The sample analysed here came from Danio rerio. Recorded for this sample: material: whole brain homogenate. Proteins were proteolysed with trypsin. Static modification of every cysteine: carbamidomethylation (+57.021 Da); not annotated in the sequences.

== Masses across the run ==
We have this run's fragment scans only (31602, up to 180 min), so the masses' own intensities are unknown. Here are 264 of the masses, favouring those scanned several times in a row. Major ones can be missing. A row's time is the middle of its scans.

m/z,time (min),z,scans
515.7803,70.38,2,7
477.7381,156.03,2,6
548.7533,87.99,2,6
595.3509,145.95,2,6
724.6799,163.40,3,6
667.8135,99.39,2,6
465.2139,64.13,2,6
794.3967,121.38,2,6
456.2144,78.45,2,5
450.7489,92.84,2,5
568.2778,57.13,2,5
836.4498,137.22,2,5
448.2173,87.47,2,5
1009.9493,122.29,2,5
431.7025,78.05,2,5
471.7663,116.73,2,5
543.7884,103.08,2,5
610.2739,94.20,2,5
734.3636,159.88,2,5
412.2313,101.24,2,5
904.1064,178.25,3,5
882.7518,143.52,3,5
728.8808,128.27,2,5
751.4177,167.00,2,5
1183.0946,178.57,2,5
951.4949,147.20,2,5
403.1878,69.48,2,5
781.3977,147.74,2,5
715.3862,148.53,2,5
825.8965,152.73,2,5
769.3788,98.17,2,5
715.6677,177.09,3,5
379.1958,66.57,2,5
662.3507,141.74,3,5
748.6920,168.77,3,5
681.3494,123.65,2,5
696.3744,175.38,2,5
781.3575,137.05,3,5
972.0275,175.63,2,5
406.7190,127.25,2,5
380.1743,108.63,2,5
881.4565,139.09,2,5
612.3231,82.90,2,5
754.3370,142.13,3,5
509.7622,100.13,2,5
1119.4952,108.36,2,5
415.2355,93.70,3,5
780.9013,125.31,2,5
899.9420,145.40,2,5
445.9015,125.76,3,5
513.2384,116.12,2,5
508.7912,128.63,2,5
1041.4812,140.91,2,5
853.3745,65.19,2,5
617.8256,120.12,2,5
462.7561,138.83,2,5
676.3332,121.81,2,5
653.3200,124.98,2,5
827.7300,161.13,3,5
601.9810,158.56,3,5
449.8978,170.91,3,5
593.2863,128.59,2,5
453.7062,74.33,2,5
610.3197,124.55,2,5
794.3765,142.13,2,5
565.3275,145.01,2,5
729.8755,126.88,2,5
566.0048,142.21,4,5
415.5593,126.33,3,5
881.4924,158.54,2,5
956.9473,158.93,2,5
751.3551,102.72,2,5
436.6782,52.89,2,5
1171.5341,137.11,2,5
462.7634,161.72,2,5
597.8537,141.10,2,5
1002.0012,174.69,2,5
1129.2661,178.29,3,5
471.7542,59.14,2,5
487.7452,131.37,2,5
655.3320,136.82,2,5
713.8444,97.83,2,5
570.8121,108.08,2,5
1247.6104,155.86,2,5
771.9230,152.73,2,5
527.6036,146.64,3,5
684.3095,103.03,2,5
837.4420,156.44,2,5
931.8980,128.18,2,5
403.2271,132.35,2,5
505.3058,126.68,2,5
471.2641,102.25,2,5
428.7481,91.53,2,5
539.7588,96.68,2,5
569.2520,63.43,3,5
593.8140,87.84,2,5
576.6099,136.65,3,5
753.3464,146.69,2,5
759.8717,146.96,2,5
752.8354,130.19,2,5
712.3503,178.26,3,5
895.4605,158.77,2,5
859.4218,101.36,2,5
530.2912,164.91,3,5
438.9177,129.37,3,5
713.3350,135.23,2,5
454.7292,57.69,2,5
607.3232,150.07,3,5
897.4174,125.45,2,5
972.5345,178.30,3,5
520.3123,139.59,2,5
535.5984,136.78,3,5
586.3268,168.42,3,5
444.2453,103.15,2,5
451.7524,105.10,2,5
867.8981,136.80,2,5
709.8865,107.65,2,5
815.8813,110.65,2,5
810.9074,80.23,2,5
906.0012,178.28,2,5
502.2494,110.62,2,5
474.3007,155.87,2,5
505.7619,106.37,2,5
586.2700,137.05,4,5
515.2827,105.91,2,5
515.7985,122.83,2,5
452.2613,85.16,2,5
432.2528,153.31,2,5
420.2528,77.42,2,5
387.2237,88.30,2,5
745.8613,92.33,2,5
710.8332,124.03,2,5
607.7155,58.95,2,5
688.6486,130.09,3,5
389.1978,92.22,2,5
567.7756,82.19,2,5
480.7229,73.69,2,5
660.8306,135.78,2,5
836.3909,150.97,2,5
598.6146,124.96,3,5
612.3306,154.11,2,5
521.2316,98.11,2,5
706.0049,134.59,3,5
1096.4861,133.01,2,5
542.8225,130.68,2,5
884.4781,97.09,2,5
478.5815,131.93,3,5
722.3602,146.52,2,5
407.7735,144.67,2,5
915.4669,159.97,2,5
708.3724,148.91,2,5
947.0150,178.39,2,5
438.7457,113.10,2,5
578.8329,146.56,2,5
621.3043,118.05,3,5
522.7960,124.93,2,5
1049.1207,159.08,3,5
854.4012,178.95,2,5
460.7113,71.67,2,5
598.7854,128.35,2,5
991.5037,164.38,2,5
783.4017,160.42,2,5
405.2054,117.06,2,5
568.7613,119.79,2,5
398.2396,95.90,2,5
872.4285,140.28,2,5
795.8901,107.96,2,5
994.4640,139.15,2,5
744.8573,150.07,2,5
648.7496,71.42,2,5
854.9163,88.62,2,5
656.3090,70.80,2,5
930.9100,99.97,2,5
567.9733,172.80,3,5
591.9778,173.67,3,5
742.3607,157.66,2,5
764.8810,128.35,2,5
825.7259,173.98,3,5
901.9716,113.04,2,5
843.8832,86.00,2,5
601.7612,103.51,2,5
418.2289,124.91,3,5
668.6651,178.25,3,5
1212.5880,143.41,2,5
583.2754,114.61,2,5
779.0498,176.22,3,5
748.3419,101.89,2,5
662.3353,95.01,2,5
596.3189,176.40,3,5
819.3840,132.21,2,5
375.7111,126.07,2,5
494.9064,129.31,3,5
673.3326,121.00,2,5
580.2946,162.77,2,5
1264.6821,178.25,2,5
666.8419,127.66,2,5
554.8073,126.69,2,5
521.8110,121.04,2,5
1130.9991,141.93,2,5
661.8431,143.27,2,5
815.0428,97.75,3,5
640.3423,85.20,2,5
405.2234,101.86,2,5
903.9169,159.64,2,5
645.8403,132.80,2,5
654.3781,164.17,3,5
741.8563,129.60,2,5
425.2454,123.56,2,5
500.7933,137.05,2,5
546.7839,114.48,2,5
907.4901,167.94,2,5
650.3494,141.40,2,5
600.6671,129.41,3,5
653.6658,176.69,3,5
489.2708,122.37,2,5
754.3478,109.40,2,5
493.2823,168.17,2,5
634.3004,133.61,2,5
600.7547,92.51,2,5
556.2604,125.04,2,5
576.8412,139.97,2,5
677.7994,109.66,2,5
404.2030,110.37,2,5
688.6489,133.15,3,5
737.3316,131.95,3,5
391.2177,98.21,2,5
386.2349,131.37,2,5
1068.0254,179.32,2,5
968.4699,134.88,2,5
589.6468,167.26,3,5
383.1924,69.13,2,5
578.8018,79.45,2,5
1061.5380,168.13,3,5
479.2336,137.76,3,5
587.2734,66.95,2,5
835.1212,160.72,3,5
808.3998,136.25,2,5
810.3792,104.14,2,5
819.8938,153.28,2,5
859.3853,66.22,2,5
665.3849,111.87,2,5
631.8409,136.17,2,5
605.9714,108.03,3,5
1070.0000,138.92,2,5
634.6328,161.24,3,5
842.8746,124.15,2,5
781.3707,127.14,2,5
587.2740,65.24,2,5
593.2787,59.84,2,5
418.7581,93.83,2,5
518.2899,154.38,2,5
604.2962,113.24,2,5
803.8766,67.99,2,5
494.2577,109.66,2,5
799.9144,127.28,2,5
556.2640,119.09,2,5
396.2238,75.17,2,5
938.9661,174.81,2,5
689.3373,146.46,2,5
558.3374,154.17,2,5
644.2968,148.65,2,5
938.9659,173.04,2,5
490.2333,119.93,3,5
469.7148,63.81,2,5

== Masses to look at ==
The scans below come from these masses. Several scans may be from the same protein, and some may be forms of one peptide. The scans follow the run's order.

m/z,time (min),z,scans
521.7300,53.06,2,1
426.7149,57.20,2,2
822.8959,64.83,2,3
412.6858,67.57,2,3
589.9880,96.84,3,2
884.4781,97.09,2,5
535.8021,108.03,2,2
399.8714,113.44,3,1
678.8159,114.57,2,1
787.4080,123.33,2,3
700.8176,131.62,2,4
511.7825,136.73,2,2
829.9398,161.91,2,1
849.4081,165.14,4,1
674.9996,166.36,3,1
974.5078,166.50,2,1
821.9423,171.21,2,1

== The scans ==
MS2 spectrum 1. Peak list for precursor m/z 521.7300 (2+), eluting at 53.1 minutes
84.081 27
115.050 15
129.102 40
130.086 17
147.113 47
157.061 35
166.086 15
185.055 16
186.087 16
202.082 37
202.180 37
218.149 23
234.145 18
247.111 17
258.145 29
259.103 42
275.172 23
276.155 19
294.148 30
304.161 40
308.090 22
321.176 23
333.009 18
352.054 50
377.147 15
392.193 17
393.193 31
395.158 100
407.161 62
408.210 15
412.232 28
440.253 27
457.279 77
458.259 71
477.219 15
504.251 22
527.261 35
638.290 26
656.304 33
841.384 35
Match: NSFAAEM(ox)EK
Probability correct: 0.90
Annotation:
ion	m/z
y1	147.113
y2	276.155
y7	841.384
b2	202.082
y1-18	129.102
y1-17	130.086
y2-18	258.145
b2-17	185.055
immonium K-17	84.081

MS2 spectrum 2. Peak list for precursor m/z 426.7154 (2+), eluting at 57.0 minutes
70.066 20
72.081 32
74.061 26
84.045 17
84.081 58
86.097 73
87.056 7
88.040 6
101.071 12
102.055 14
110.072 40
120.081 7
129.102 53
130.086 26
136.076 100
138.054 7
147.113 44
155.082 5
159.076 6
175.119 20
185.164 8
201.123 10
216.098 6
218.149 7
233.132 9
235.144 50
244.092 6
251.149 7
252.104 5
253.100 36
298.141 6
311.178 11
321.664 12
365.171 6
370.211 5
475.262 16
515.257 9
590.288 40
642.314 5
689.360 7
Match: YVDTQAR
Probability correct: 0.99
Annotation:
ion	m/z
y1	175.119
y4	475.262
y5	590.288
y6	689.360
a2	235.144
immonium V	72.081
immonium T	74.061
immonium Q-17	84.045
immonium D	88.040
immonium Q	101.071
immonium Y	136.076

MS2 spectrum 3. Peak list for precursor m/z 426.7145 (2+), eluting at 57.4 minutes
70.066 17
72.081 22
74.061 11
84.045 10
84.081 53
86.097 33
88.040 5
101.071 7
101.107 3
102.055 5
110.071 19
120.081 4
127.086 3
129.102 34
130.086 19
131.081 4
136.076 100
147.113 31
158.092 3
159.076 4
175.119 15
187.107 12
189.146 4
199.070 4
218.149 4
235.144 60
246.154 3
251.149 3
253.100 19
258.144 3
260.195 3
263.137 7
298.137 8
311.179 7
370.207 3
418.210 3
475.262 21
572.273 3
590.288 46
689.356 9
The same precursor as scan 2 and at about the same time. Shared peaks include scan 2's y1, y4, y5 and y6.
Match: YVDTQAR
Probability correct: 0.99
Annotation:
ion	m/z
y1	175.119
y2	246.154
y4	475.262
y5	590.288
y6	689.356
b2	263.137
y1-17	158.092
y5-18	572.273
a2	235.144
immonium V	72.081
immonium T	74.061
immonium Q-17	84.045
immonium D	88.040
immonium Q	101.071
immonium Y	136.076

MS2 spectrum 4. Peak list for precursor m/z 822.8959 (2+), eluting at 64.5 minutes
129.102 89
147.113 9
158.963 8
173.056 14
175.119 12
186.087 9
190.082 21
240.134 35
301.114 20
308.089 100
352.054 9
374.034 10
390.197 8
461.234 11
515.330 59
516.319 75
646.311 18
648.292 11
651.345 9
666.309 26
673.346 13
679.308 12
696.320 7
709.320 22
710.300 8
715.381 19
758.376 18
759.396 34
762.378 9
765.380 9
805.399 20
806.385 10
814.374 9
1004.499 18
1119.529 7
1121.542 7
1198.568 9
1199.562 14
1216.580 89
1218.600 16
Match: DGQKPDGTTVNAANEK
Probability correct: 0.99
Annotation:
ion	m/z
y1	147.113
y3	390.197
y4	461.234
y6	646.311
y10	1004.499
y11	1119.529
y12	1216.580
y15^2	765.380
b2	173.056
b3	301.114
y1-18	129.102
y12-18	1198.568
y12-17	1199.562
p-17^2	814.374

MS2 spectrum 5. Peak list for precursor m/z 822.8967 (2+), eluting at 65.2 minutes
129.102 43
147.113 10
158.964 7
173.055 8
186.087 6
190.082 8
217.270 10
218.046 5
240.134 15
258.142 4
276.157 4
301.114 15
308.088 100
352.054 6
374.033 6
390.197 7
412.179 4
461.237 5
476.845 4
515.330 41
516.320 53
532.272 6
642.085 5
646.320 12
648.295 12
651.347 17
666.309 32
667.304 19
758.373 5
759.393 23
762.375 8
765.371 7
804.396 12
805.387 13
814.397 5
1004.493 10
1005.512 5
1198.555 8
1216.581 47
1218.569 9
Same precursor as scan 4. The peaks in common include that scan's b3, y1, y3, y4, y6, y10, y12 and y15^2.
Match: DGQKPDGTTVNAANEK
Probability correct: 0.99
Annotation:
ion	m/z
y1	147.113
y2	276.157
y3	390.197
y4	461.237
y5	532.272
y6	646.320
y10	1004.493
y12	1216.581
y15^2	765.371
b2	173.055
b3	301.114
y1-18	129.102
y2-18	258.142
y12-18	1198.555
b4-17	412.179

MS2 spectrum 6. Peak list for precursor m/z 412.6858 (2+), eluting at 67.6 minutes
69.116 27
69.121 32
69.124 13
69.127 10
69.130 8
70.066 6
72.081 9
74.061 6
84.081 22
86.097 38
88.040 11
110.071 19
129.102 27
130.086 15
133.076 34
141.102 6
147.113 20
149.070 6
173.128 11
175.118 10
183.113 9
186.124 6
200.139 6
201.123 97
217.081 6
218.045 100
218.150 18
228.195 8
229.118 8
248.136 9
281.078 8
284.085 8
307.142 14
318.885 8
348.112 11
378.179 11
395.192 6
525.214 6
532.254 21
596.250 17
Match: DLAM(ox)ACK
Probability correct: 0.99
Annotation:
ion	m/z
y1	147.113
y2	307.142
y3	378.179
y4	525.214
y5	596.250
b2	229.118
y1-18	129.102
y1-17	130.086
y5-64	532.254
a1	88.040
a2	201.123
immonium K-17	84.081
immonium L/I	86.097

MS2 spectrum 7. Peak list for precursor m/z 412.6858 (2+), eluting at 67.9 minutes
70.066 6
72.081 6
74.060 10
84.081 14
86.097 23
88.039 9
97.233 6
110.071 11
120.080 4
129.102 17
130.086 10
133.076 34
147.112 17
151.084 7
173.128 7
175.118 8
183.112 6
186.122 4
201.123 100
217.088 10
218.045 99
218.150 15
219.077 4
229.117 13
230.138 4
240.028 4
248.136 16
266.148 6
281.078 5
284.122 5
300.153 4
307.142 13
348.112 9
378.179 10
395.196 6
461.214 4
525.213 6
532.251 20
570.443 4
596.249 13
The same precursor as scan 6 and at about the same time. The peaks in common include scan 6's b2, y1, y2, y3, y4 and y5.
Match: DLAM(ox)ACK
Probability correct: 0.99
Annotation:
ion	m/z
y1	147.112
y2	307.142
y3	378.179
y4	525.213
y5	596.249
b2	229.117
b3	300.153
y1-18	129.102
y1-17	130.086
y4-64	461.214
y5-64	532.251
a1	88.039
a2	201.123
immonium K-17	84.081
immonium L/I	86.097

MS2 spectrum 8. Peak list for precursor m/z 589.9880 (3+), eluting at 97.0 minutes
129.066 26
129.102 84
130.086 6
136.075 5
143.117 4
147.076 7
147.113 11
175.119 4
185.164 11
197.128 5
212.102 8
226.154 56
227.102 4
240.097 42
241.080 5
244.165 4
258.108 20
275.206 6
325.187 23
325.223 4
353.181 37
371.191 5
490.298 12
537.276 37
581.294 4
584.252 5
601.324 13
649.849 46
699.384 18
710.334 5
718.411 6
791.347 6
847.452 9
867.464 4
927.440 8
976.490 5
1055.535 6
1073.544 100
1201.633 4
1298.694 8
Match: EQIVPKPEEEVSQKK
Probability correct: 0.99
Annotation:
ion	m/z
y1	147.113
y2	275.206
y4	490.298
y6	718.411
y7	847.452
y8	976.490
y9	1073.544
y9^2	537.276
y10	1201.633
y10^2	601.324
y11	1298.694
y11^2	649.849
y12^2	699.384
b2	258.108
b3	371.191
y1-18	129.102
y1-17	130.086
y9-18	1055.535
b2-18	240.097
b2-17	241.080
b3-18	353.181
b10-18^2	581.294
internal-VP	197.128
internal-PK	226.154
internal-PE	227.102
internal-VPK	325.223
internal-PEEEV	584.252
internal-PKPEEE	710.334

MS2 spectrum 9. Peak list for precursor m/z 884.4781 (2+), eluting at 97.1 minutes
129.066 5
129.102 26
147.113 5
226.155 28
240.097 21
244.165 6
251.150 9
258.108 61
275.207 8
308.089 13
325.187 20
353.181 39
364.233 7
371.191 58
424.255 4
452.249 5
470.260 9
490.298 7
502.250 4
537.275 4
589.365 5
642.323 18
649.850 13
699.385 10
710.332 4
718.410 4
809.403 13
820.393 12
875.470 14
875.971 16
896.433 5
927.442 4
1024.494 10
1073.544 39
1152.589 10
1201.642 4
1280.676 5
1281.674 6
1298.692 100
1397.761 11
The same neutral mass as scan 8, at another charge and at about the same time. Recurring here: that scan's y4, y6, y9, y9^2, y10, y11, y11^2 and y12^2.
Match: EQIVPKPEEEVSQKK
Probability correct: 0.99
Annotation:
ion	m/z
y1	147.113
y2	275.207
y4	490.298
y5	589.365
y6	718.410
y9	1073.544
y9^2	537.275
y10	1201.642
y11	1298.692
y11^2	649.850
y12	1397.761
y12^2	699.385
b2	258.108
b3	371.191
b4	470.260
y1-18	129.102
y11-18	1280.676
y11-17	1281.674
b2-18	240.097
b3-18	353.181
b4-18	452.249
p-18^2	875.470
internal-PK	226.155
internal-PKPEEE	710.332
p-18^2+i	875.971

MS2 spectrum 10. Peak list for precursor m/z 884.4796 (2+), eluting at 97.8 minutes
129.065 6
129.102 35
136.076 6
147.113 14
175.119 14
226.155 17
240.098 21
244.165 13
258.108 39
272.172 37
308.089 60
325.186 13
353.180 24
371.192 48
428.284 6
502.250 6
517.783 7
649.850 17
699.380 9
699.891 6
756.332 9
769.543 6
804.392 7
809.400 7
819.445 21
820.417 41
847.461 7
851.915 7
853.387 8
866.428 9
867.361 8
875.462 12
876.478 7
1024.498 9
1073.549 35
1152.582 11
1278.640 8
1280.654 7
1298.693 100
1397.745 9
The same neutral mass as scan 8, at another charge. Shared peaks include scan 8's b2, b3, y1, y7, y9, y11, y11^2 and y12^2.
Match: EQIVPKPEEEVSQKK
Probability correct: 0.99
Annotation:
ion	m/z
y1	147.113
y7	847.461
y9	1073.549
y11	1298.693
y11^2	649.850
y12	1397.745
y12^2	699.380
b2	258.108
b3	371.192
b11	1278.640
y1-18	129.102
b2-18	240.098
b3-18	353.180
p-18^2	875.462
internal-PK	226.155

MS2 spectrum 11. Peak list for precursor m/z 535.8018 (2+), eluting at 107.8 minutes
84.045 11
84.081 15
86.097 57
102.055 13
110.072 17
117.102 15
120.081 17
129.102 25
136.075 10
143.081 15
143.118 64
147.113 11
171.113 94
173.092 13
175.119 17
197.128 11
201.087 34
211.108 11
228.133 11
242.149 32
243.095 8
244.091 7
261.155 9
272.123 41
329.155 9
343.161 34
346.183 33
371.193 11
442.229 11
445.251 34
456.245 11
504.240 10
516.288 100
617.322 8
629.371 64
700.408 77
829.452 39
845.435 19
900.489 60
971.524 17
Match: VAAEAIAVGNR
Probability correct: 0.99
Annotation:
ion	m/z
y1	175.119
y3	346.183
y4	445.251
y5	516.288
y6	629.371
y7	700.408
y8	829.452
y9	900.489
y10	971.524
b2	171.113
b3	242.149
b4	371.193
b5	442.229
y3-17	329.155
a2	143.118
internal-AA	143.081
internal-AE-28	173.092
internal-AE	201.087
internal-AAE	272.123
immonium E-18	84.045
immonium L/I	86.097
immonium E	102.055
Probable co-eluting peptide: VQDLLNENK, charge 2, m/z 536.79; its peaks: y1 147.113, b2 228.133, y2 261.155, b3 343.161, b4 456.245, y4 504.240, y5 617.322, y7 845.435

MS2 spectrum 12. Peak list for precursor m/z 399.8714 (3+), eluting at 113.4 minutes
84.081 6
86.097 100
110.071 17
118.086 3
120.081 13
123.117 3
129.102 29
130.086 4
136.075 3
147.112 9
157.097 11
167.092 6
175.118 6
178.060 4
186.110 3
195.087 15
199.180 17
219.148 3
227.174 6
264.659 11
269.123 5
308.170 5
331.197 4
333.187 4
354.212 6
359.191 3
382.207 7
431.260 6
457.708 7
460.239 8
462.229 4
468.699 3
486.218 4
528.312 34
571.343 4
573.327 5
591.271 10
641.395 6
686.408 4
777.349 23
Match: LLGHWEESAR
Probability correct: 0.99
Annotation:
ion	m/z
y1	175.118
y3	333.187
y4	462.229
y5	591.271
y6	777.349
y7^2	457.708
y8^2	486.218
b2	227.174
a2	199.180
internal-GH-28	167.092
internal-GH	195.087
internal-LGH	308.170
immonium L/I	86.097
immonium H	110.071

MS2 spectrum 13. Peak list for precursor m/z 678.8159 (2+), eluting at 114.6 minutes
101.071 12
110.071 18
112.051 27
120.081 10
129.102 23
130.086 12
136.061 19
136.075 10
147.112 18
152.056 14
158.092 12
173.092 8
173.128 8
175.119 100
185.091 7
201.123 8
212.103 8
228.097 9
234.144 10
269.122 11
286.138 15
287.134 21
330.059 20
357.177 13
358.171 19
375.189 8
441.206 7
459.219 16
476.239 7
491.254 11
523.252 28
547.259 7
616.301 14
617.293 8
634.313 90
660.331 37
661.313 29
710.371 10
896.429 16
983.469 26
Match: SGTQSGEFTDLSK
Probability correct: 0.90
Annotation:
ion	m/z
y1	147.112
y2	234.144
y6	710.371
y8	896.429
y9	983.469
y1-18	129.102
y1-17	130.086
y10-18^2	547.259
b3-18	228.097
immonium Q	101.071
immonium F	120.081

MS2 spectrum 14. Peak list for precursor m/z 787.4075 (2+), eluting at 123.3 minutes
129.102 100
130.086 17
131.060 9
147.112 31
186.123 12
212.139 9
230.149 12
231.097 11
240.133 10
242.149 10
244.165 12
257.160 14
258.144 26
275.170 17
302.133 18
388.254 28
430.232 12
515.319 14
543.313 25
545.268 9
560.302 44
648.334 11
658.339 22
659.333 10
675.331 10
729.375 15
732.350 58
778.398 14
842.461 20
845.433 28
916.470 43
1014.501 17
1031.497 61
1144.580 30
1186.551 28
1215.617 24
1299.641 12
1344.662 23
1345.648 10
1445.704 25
Match: KTEAIDALGDGDLQK
Probability correct: 0.99
Annotation:
ion	m/z
y1	147.112
y2	275.170
y3	388.254
y5	560.302
y6	675.331
y7	732.350
y8	845.433
y9	916.470
y10	1031.497
y11	1144.580
y12	1215.617
y13	1344.662
y14	1445.704
b2	230.149
b4	430.232
b5	543.313
b6	658.339
b7	729.375
b8	842.461
b10	1014.501
b12	1186.551
b13	1299.641
y1-18	129.102
y1-17	130.086
y2-18	257.160
y2-17	258.144
b2-18	212.139
a5	515.319
p-18^2	778.398
internal-TE	231.097
internal-LQ	242.149
internal-TEA	302.133

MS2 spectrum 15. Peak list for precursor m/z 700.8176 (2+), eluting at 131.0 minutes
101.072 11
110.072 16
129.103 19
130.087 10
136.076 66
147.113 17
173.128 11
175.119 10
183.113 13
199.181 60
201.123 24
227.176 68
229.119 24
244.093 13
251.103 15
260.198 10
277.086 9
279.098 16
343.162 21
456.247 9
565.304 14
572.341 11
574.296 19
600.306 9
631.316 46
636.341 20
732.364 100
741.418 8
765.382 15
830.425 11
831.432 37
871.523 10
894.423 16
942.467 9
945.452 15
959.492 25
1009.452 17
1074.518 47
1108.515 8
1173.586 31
Match: LDYDEEASAM(ox)LK
Probability correct: 0.99
Annotation:
ion	m/z
y1	147.113
y2	260.198
y5	565.304
y6	636.341
y7	765.382
y8	894.423
y9	1009.452
b2	229.119
y1-18	129.103
y1-17	130.087
y6-64	572.341
y8-64	830.425
y9-64	945.452
y10-64	1108.515
a2	201.123
immonium Y	136.076
Probable co-eluting peptide: ILVDQVTGPTGGSR, charge 2, m/z 700.38; its peaks: y1 175.119, b2 227.176, y6 574.296, y7 631.316, y8 732.364, y9 831.432, y10 959.492, y11 1074.518, y12 1173.586

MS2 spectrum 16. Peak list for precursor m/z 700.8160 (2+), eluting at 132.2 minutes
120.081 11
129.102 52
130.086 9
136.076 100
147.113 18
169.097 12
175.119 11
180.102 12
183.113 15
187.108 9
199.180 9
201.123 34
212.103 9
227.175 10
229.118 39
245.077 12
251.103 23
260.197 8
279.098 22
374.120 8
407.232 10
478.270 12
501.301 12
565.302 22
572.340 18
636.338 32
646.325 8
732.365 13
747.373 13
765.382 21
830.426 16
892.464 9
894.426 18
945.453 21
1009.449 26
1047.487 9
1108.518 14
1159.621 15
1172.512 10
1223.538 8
Same precursor as scan 15. Shared peaks include scan 15's b2, y1, y2, y5, y6, y7, y8 and y9.
Match: LDYDEEASAM(ox)LK
Probability correct: 0.99
Annotation:
ion	m/z
y1	147.113
y2	260.197
y3	407.232
y4	478.270
y5	565.302
y6	636.338
y7	765.382
y8	894.426
y9	1009.449
y10	1172.512
b2	229.118
y1-18	129.102
y1-17	130.086
y5-64	501.301
y6-64	572.340
y7-18	747.373
y8-64	830.426
y9-64	945.453
y10-64	1108.518
y11-64	1223.538
a2	201.123
internal-DE	245.077
internal-DY-28	251.103
internal-DY	279.098
internal-DEE	374.120
immonium Y	136.076

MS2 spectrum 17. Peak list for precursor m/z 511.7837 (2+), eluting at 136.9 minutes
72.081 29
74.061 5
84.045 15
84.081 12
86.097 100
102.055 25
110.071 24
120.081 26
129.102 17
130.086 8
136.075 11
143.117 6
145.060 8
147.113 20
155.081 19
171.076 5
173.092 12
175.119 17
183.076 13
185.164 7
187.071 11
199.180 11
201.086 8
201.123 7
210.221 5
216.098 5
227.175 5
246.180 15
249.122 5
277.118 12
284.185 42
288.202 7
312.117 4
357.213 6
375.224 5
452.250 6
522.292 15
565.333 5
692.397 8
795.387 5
Match: SGAEIIGFTK
Probability correct: 0.90
Annotation:
ion	m/z
y1	147.113
y4	452.250
y5	565.333
b2	145.060
b3	216.098
y1-18	129.102
y1-17	130.086
immonium T	74.061
immonium E-18	84.045
immonium K-17	84.081
immonium L/I	86.097
immonium E	102.055
immonium F	120.081

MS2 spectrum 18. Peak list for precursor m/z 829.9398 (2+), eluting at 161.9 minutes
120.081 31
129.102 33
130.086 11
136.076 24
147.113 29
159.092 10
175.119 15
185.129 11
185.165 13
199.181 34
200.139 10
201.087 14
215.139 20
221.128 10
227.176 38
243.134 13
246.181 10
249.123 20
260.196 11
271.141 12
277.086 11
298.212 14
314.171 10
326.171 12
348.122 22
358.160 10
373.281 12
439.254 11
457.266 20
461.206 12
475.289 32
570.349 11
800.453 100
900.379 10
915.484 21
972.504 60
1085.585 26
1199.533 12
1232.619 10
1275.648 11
Match: LLAEM(ox)LGDPLDTQVK
Probability correct: 0.99
Annotation:
ion	m/z
y1	147.113
y2	246.181
y4	475.289
y7	800.453
y8	915.484
y9	972.504
y10	1085.585
y11	1232.619
b2	227.176
b3	298.212
y1-18	129.102
y1-17	130.086
a2	199.181
internal-LA	185.129
internal-AE	201.087
internal-EM(ox)	277.086
internal-LAE	314.171
internal-DPL	326.171
internal-AEM(ox)	348.122
internal-LAEM(ox)	461.206

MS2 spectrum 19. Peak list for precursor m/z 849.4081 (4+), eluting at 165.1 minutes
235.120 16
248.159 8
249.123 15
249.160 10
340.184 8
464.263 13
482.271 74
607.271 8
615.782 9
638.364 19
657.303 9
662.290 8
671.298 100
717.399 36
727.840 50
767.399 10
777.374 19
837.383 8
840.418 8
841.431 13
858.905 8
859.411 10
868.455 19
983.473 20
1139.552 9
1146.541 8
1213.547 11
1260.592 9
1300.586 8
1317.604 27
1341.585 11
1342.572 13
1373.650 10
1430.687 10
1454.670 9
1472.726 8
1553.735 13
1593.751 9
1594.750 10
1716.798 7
Match: TFPLEEQSRDEEQIVYIGNYDTEGVPHTK
Probability correct: 0.90
Annotation:
ion	m/z
y2	248.159
y4	482.271
y6	638.364
y7	767.399
y8	868.455
y9	983.473
y10	1146.541
y11	1260.592
y12	1317.604
y13	1430.687
y14	1593.751
b2	249.123
y4-18	464.263
y12-17	1300.586
internal-PLE	340.184
y14+i	1594.750

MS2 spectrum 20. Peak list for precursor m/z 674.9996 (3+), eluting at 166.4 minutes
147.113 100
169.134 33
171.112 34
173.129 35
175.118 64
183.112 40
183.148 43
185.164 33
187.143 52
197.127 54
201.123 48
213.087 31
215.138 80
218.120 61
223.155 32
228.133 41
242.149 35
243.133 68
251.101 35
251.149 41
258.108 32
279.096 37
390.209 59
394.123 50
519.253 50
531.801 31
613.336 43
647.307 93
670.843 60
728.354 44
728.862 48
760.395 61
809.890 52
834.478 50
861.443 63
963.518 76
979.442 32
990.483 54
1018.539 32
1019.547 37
Match: ESLESVSTSLETLQEGTGR
Probability correct: 0.90
Annotation:
ion	m/z
y1	175.118
y4	390.209
y5	519.253
y6	647.307
y7	760.395
y8	861.443
y9	990.483

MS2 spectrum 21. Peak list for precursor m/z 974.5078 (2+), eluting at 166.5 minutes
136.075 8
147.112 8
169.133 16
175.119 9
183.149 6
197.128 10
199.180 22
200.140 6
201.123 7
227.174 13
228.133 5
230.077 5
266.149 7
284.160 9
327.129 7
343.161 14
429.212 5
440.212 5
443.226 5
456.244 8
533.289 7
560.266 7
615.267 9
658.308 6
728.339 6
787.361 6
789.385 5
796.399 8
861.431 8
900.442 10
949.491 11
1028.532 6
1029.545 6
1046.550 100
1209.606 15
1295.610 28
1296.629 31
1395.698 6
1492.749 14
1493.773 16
Match: ILNDPVSYPPTFSQELK
Probability correct: 0.99
Annotation:
ion	m/z
y1	147.112
y8	949.491
y9	1046.550
y10	1209.606
y11	1296.629
y12	1395.698
y13	1492.749
y15^2	861.431
b2	227.174
b4	456.244
y9-18	1028.532
a2	199.180
internal-PV-28	169.133
internal-PV	197.128
internal-LN-28	200.140
internal-LN	228.133
internal-ND	230.077
internal-PVS-18	266.149
internal-PVS	284.160
internal-NDP	327.129
internal-LND	343.161
internal-LNDP	440.212
internal-PPTF	443.226
immonium Y	136.075

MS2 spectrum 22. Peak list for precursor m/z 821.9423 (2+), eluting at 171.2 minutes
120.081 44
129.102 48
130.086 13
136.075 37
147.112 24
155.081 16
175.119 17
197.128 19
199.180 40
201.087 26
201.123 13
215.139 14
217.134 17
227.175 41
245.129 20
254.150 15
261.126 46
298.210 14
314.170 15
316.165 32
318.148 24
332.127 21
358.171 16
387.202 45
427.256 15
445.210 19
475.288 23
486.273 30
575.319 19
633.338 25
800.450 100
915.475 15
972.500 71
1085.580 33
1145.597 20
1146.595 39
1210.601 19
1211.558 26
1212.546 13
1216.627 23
Against scan 18, this peptide measures about 15.99 Da lighter. Recurring here: scan 18's b2, b3, y1, y4, y7, y8, y9 and y10. Moved by the same mass: scan 18's y11 to 1216.627.
Match: LLAEMLGDPLDTQVK
Probability correct: 0.99
Annotation:
ion	m/z
y1	147.112
y4	475.288
y7	800.450
y8	915.475
y9	972.500
y10	1085.580
y11	1216.627
b2	227.175
b3	298.210
b4	427.256
y1-18	129.102
y1-17	130.086
a2	199.180
internal-LAE	314.170
internal-AEM	332.127
internal-LAEM	445.210

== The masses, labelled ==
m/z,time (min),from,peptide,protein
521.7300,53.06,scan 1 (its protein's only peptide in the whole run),NSFAAEM(ox)EK,taok1b (rests on one peptide)
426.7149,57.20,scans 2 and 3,YVDTQAR,eif3k
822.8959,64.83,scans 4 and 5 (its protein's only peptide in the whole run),DGQKPDGTTVNAANEK,ppp3cca (rests on one peptide)
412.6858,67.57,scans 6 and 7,DLAM(ox)ACK,st13
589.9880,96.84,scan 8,EQIVPKPEEEVSQKK,rpl17
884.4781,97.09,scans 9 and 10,EQIVPKPEEEVSQKK,rpl17
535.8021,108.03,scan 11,VAAEAIAVGNR,tbcb
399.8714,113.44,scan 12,LLGHWEESAR,st13
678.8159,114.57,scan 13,SGTQSGEFTDLSK,tbcb
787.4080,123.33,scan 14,KTEAIDALGDGDLQK,st13
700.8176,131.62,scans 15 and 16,LDYDEEASAM(ox)LK,st13
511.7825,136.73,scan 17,SGAEIIGFTK,prom1b
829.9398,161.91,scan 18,LLAEM(ox)LGDPLDTQVK,eif3k
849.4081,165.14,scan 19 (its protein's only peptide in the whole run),TFPLEEQSRDEEQIVYIGNYDTEGVPHTK,cnrip1a (rests on one peptide)
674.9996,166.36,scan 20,ESLESVSTSLETLQEGTGR,prom1b
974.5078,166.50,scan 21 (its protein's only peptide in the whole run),ILNDPVSYPPTFSQELK,grk1b (rests on one peptide)
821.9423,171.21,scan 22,LLAEMLGDPLDTQVK,eif3k

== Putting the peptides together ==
- Scans 2, 3, 18 and 22: 2 peptides of Eukaryotic translation initiation factor 3 subunit K (eif3k, Q567V6). These scans cover residues 33-39 and 158-172 of its 219 residues.
- Scans 6, 7, 12, 14, 15 and 16: 4 peptides of Hsc70-interacting protein (st13, Q6NX98). These scans cover residues 121-135 and 197-225 of its 362 residues.
- Scans 11 and 13: 2 peptides of Tbcb protein (tbcb, Q803K6). These scans cover residues 93-105 and 156-166 of its 246 residues.
- Scans 17 and 20: 2 peptides of Prominin 1 b isoform X1 (prom1b, A0AC58H1V2). These scans cover residues 290-308 and 414-423 of its 907 residues.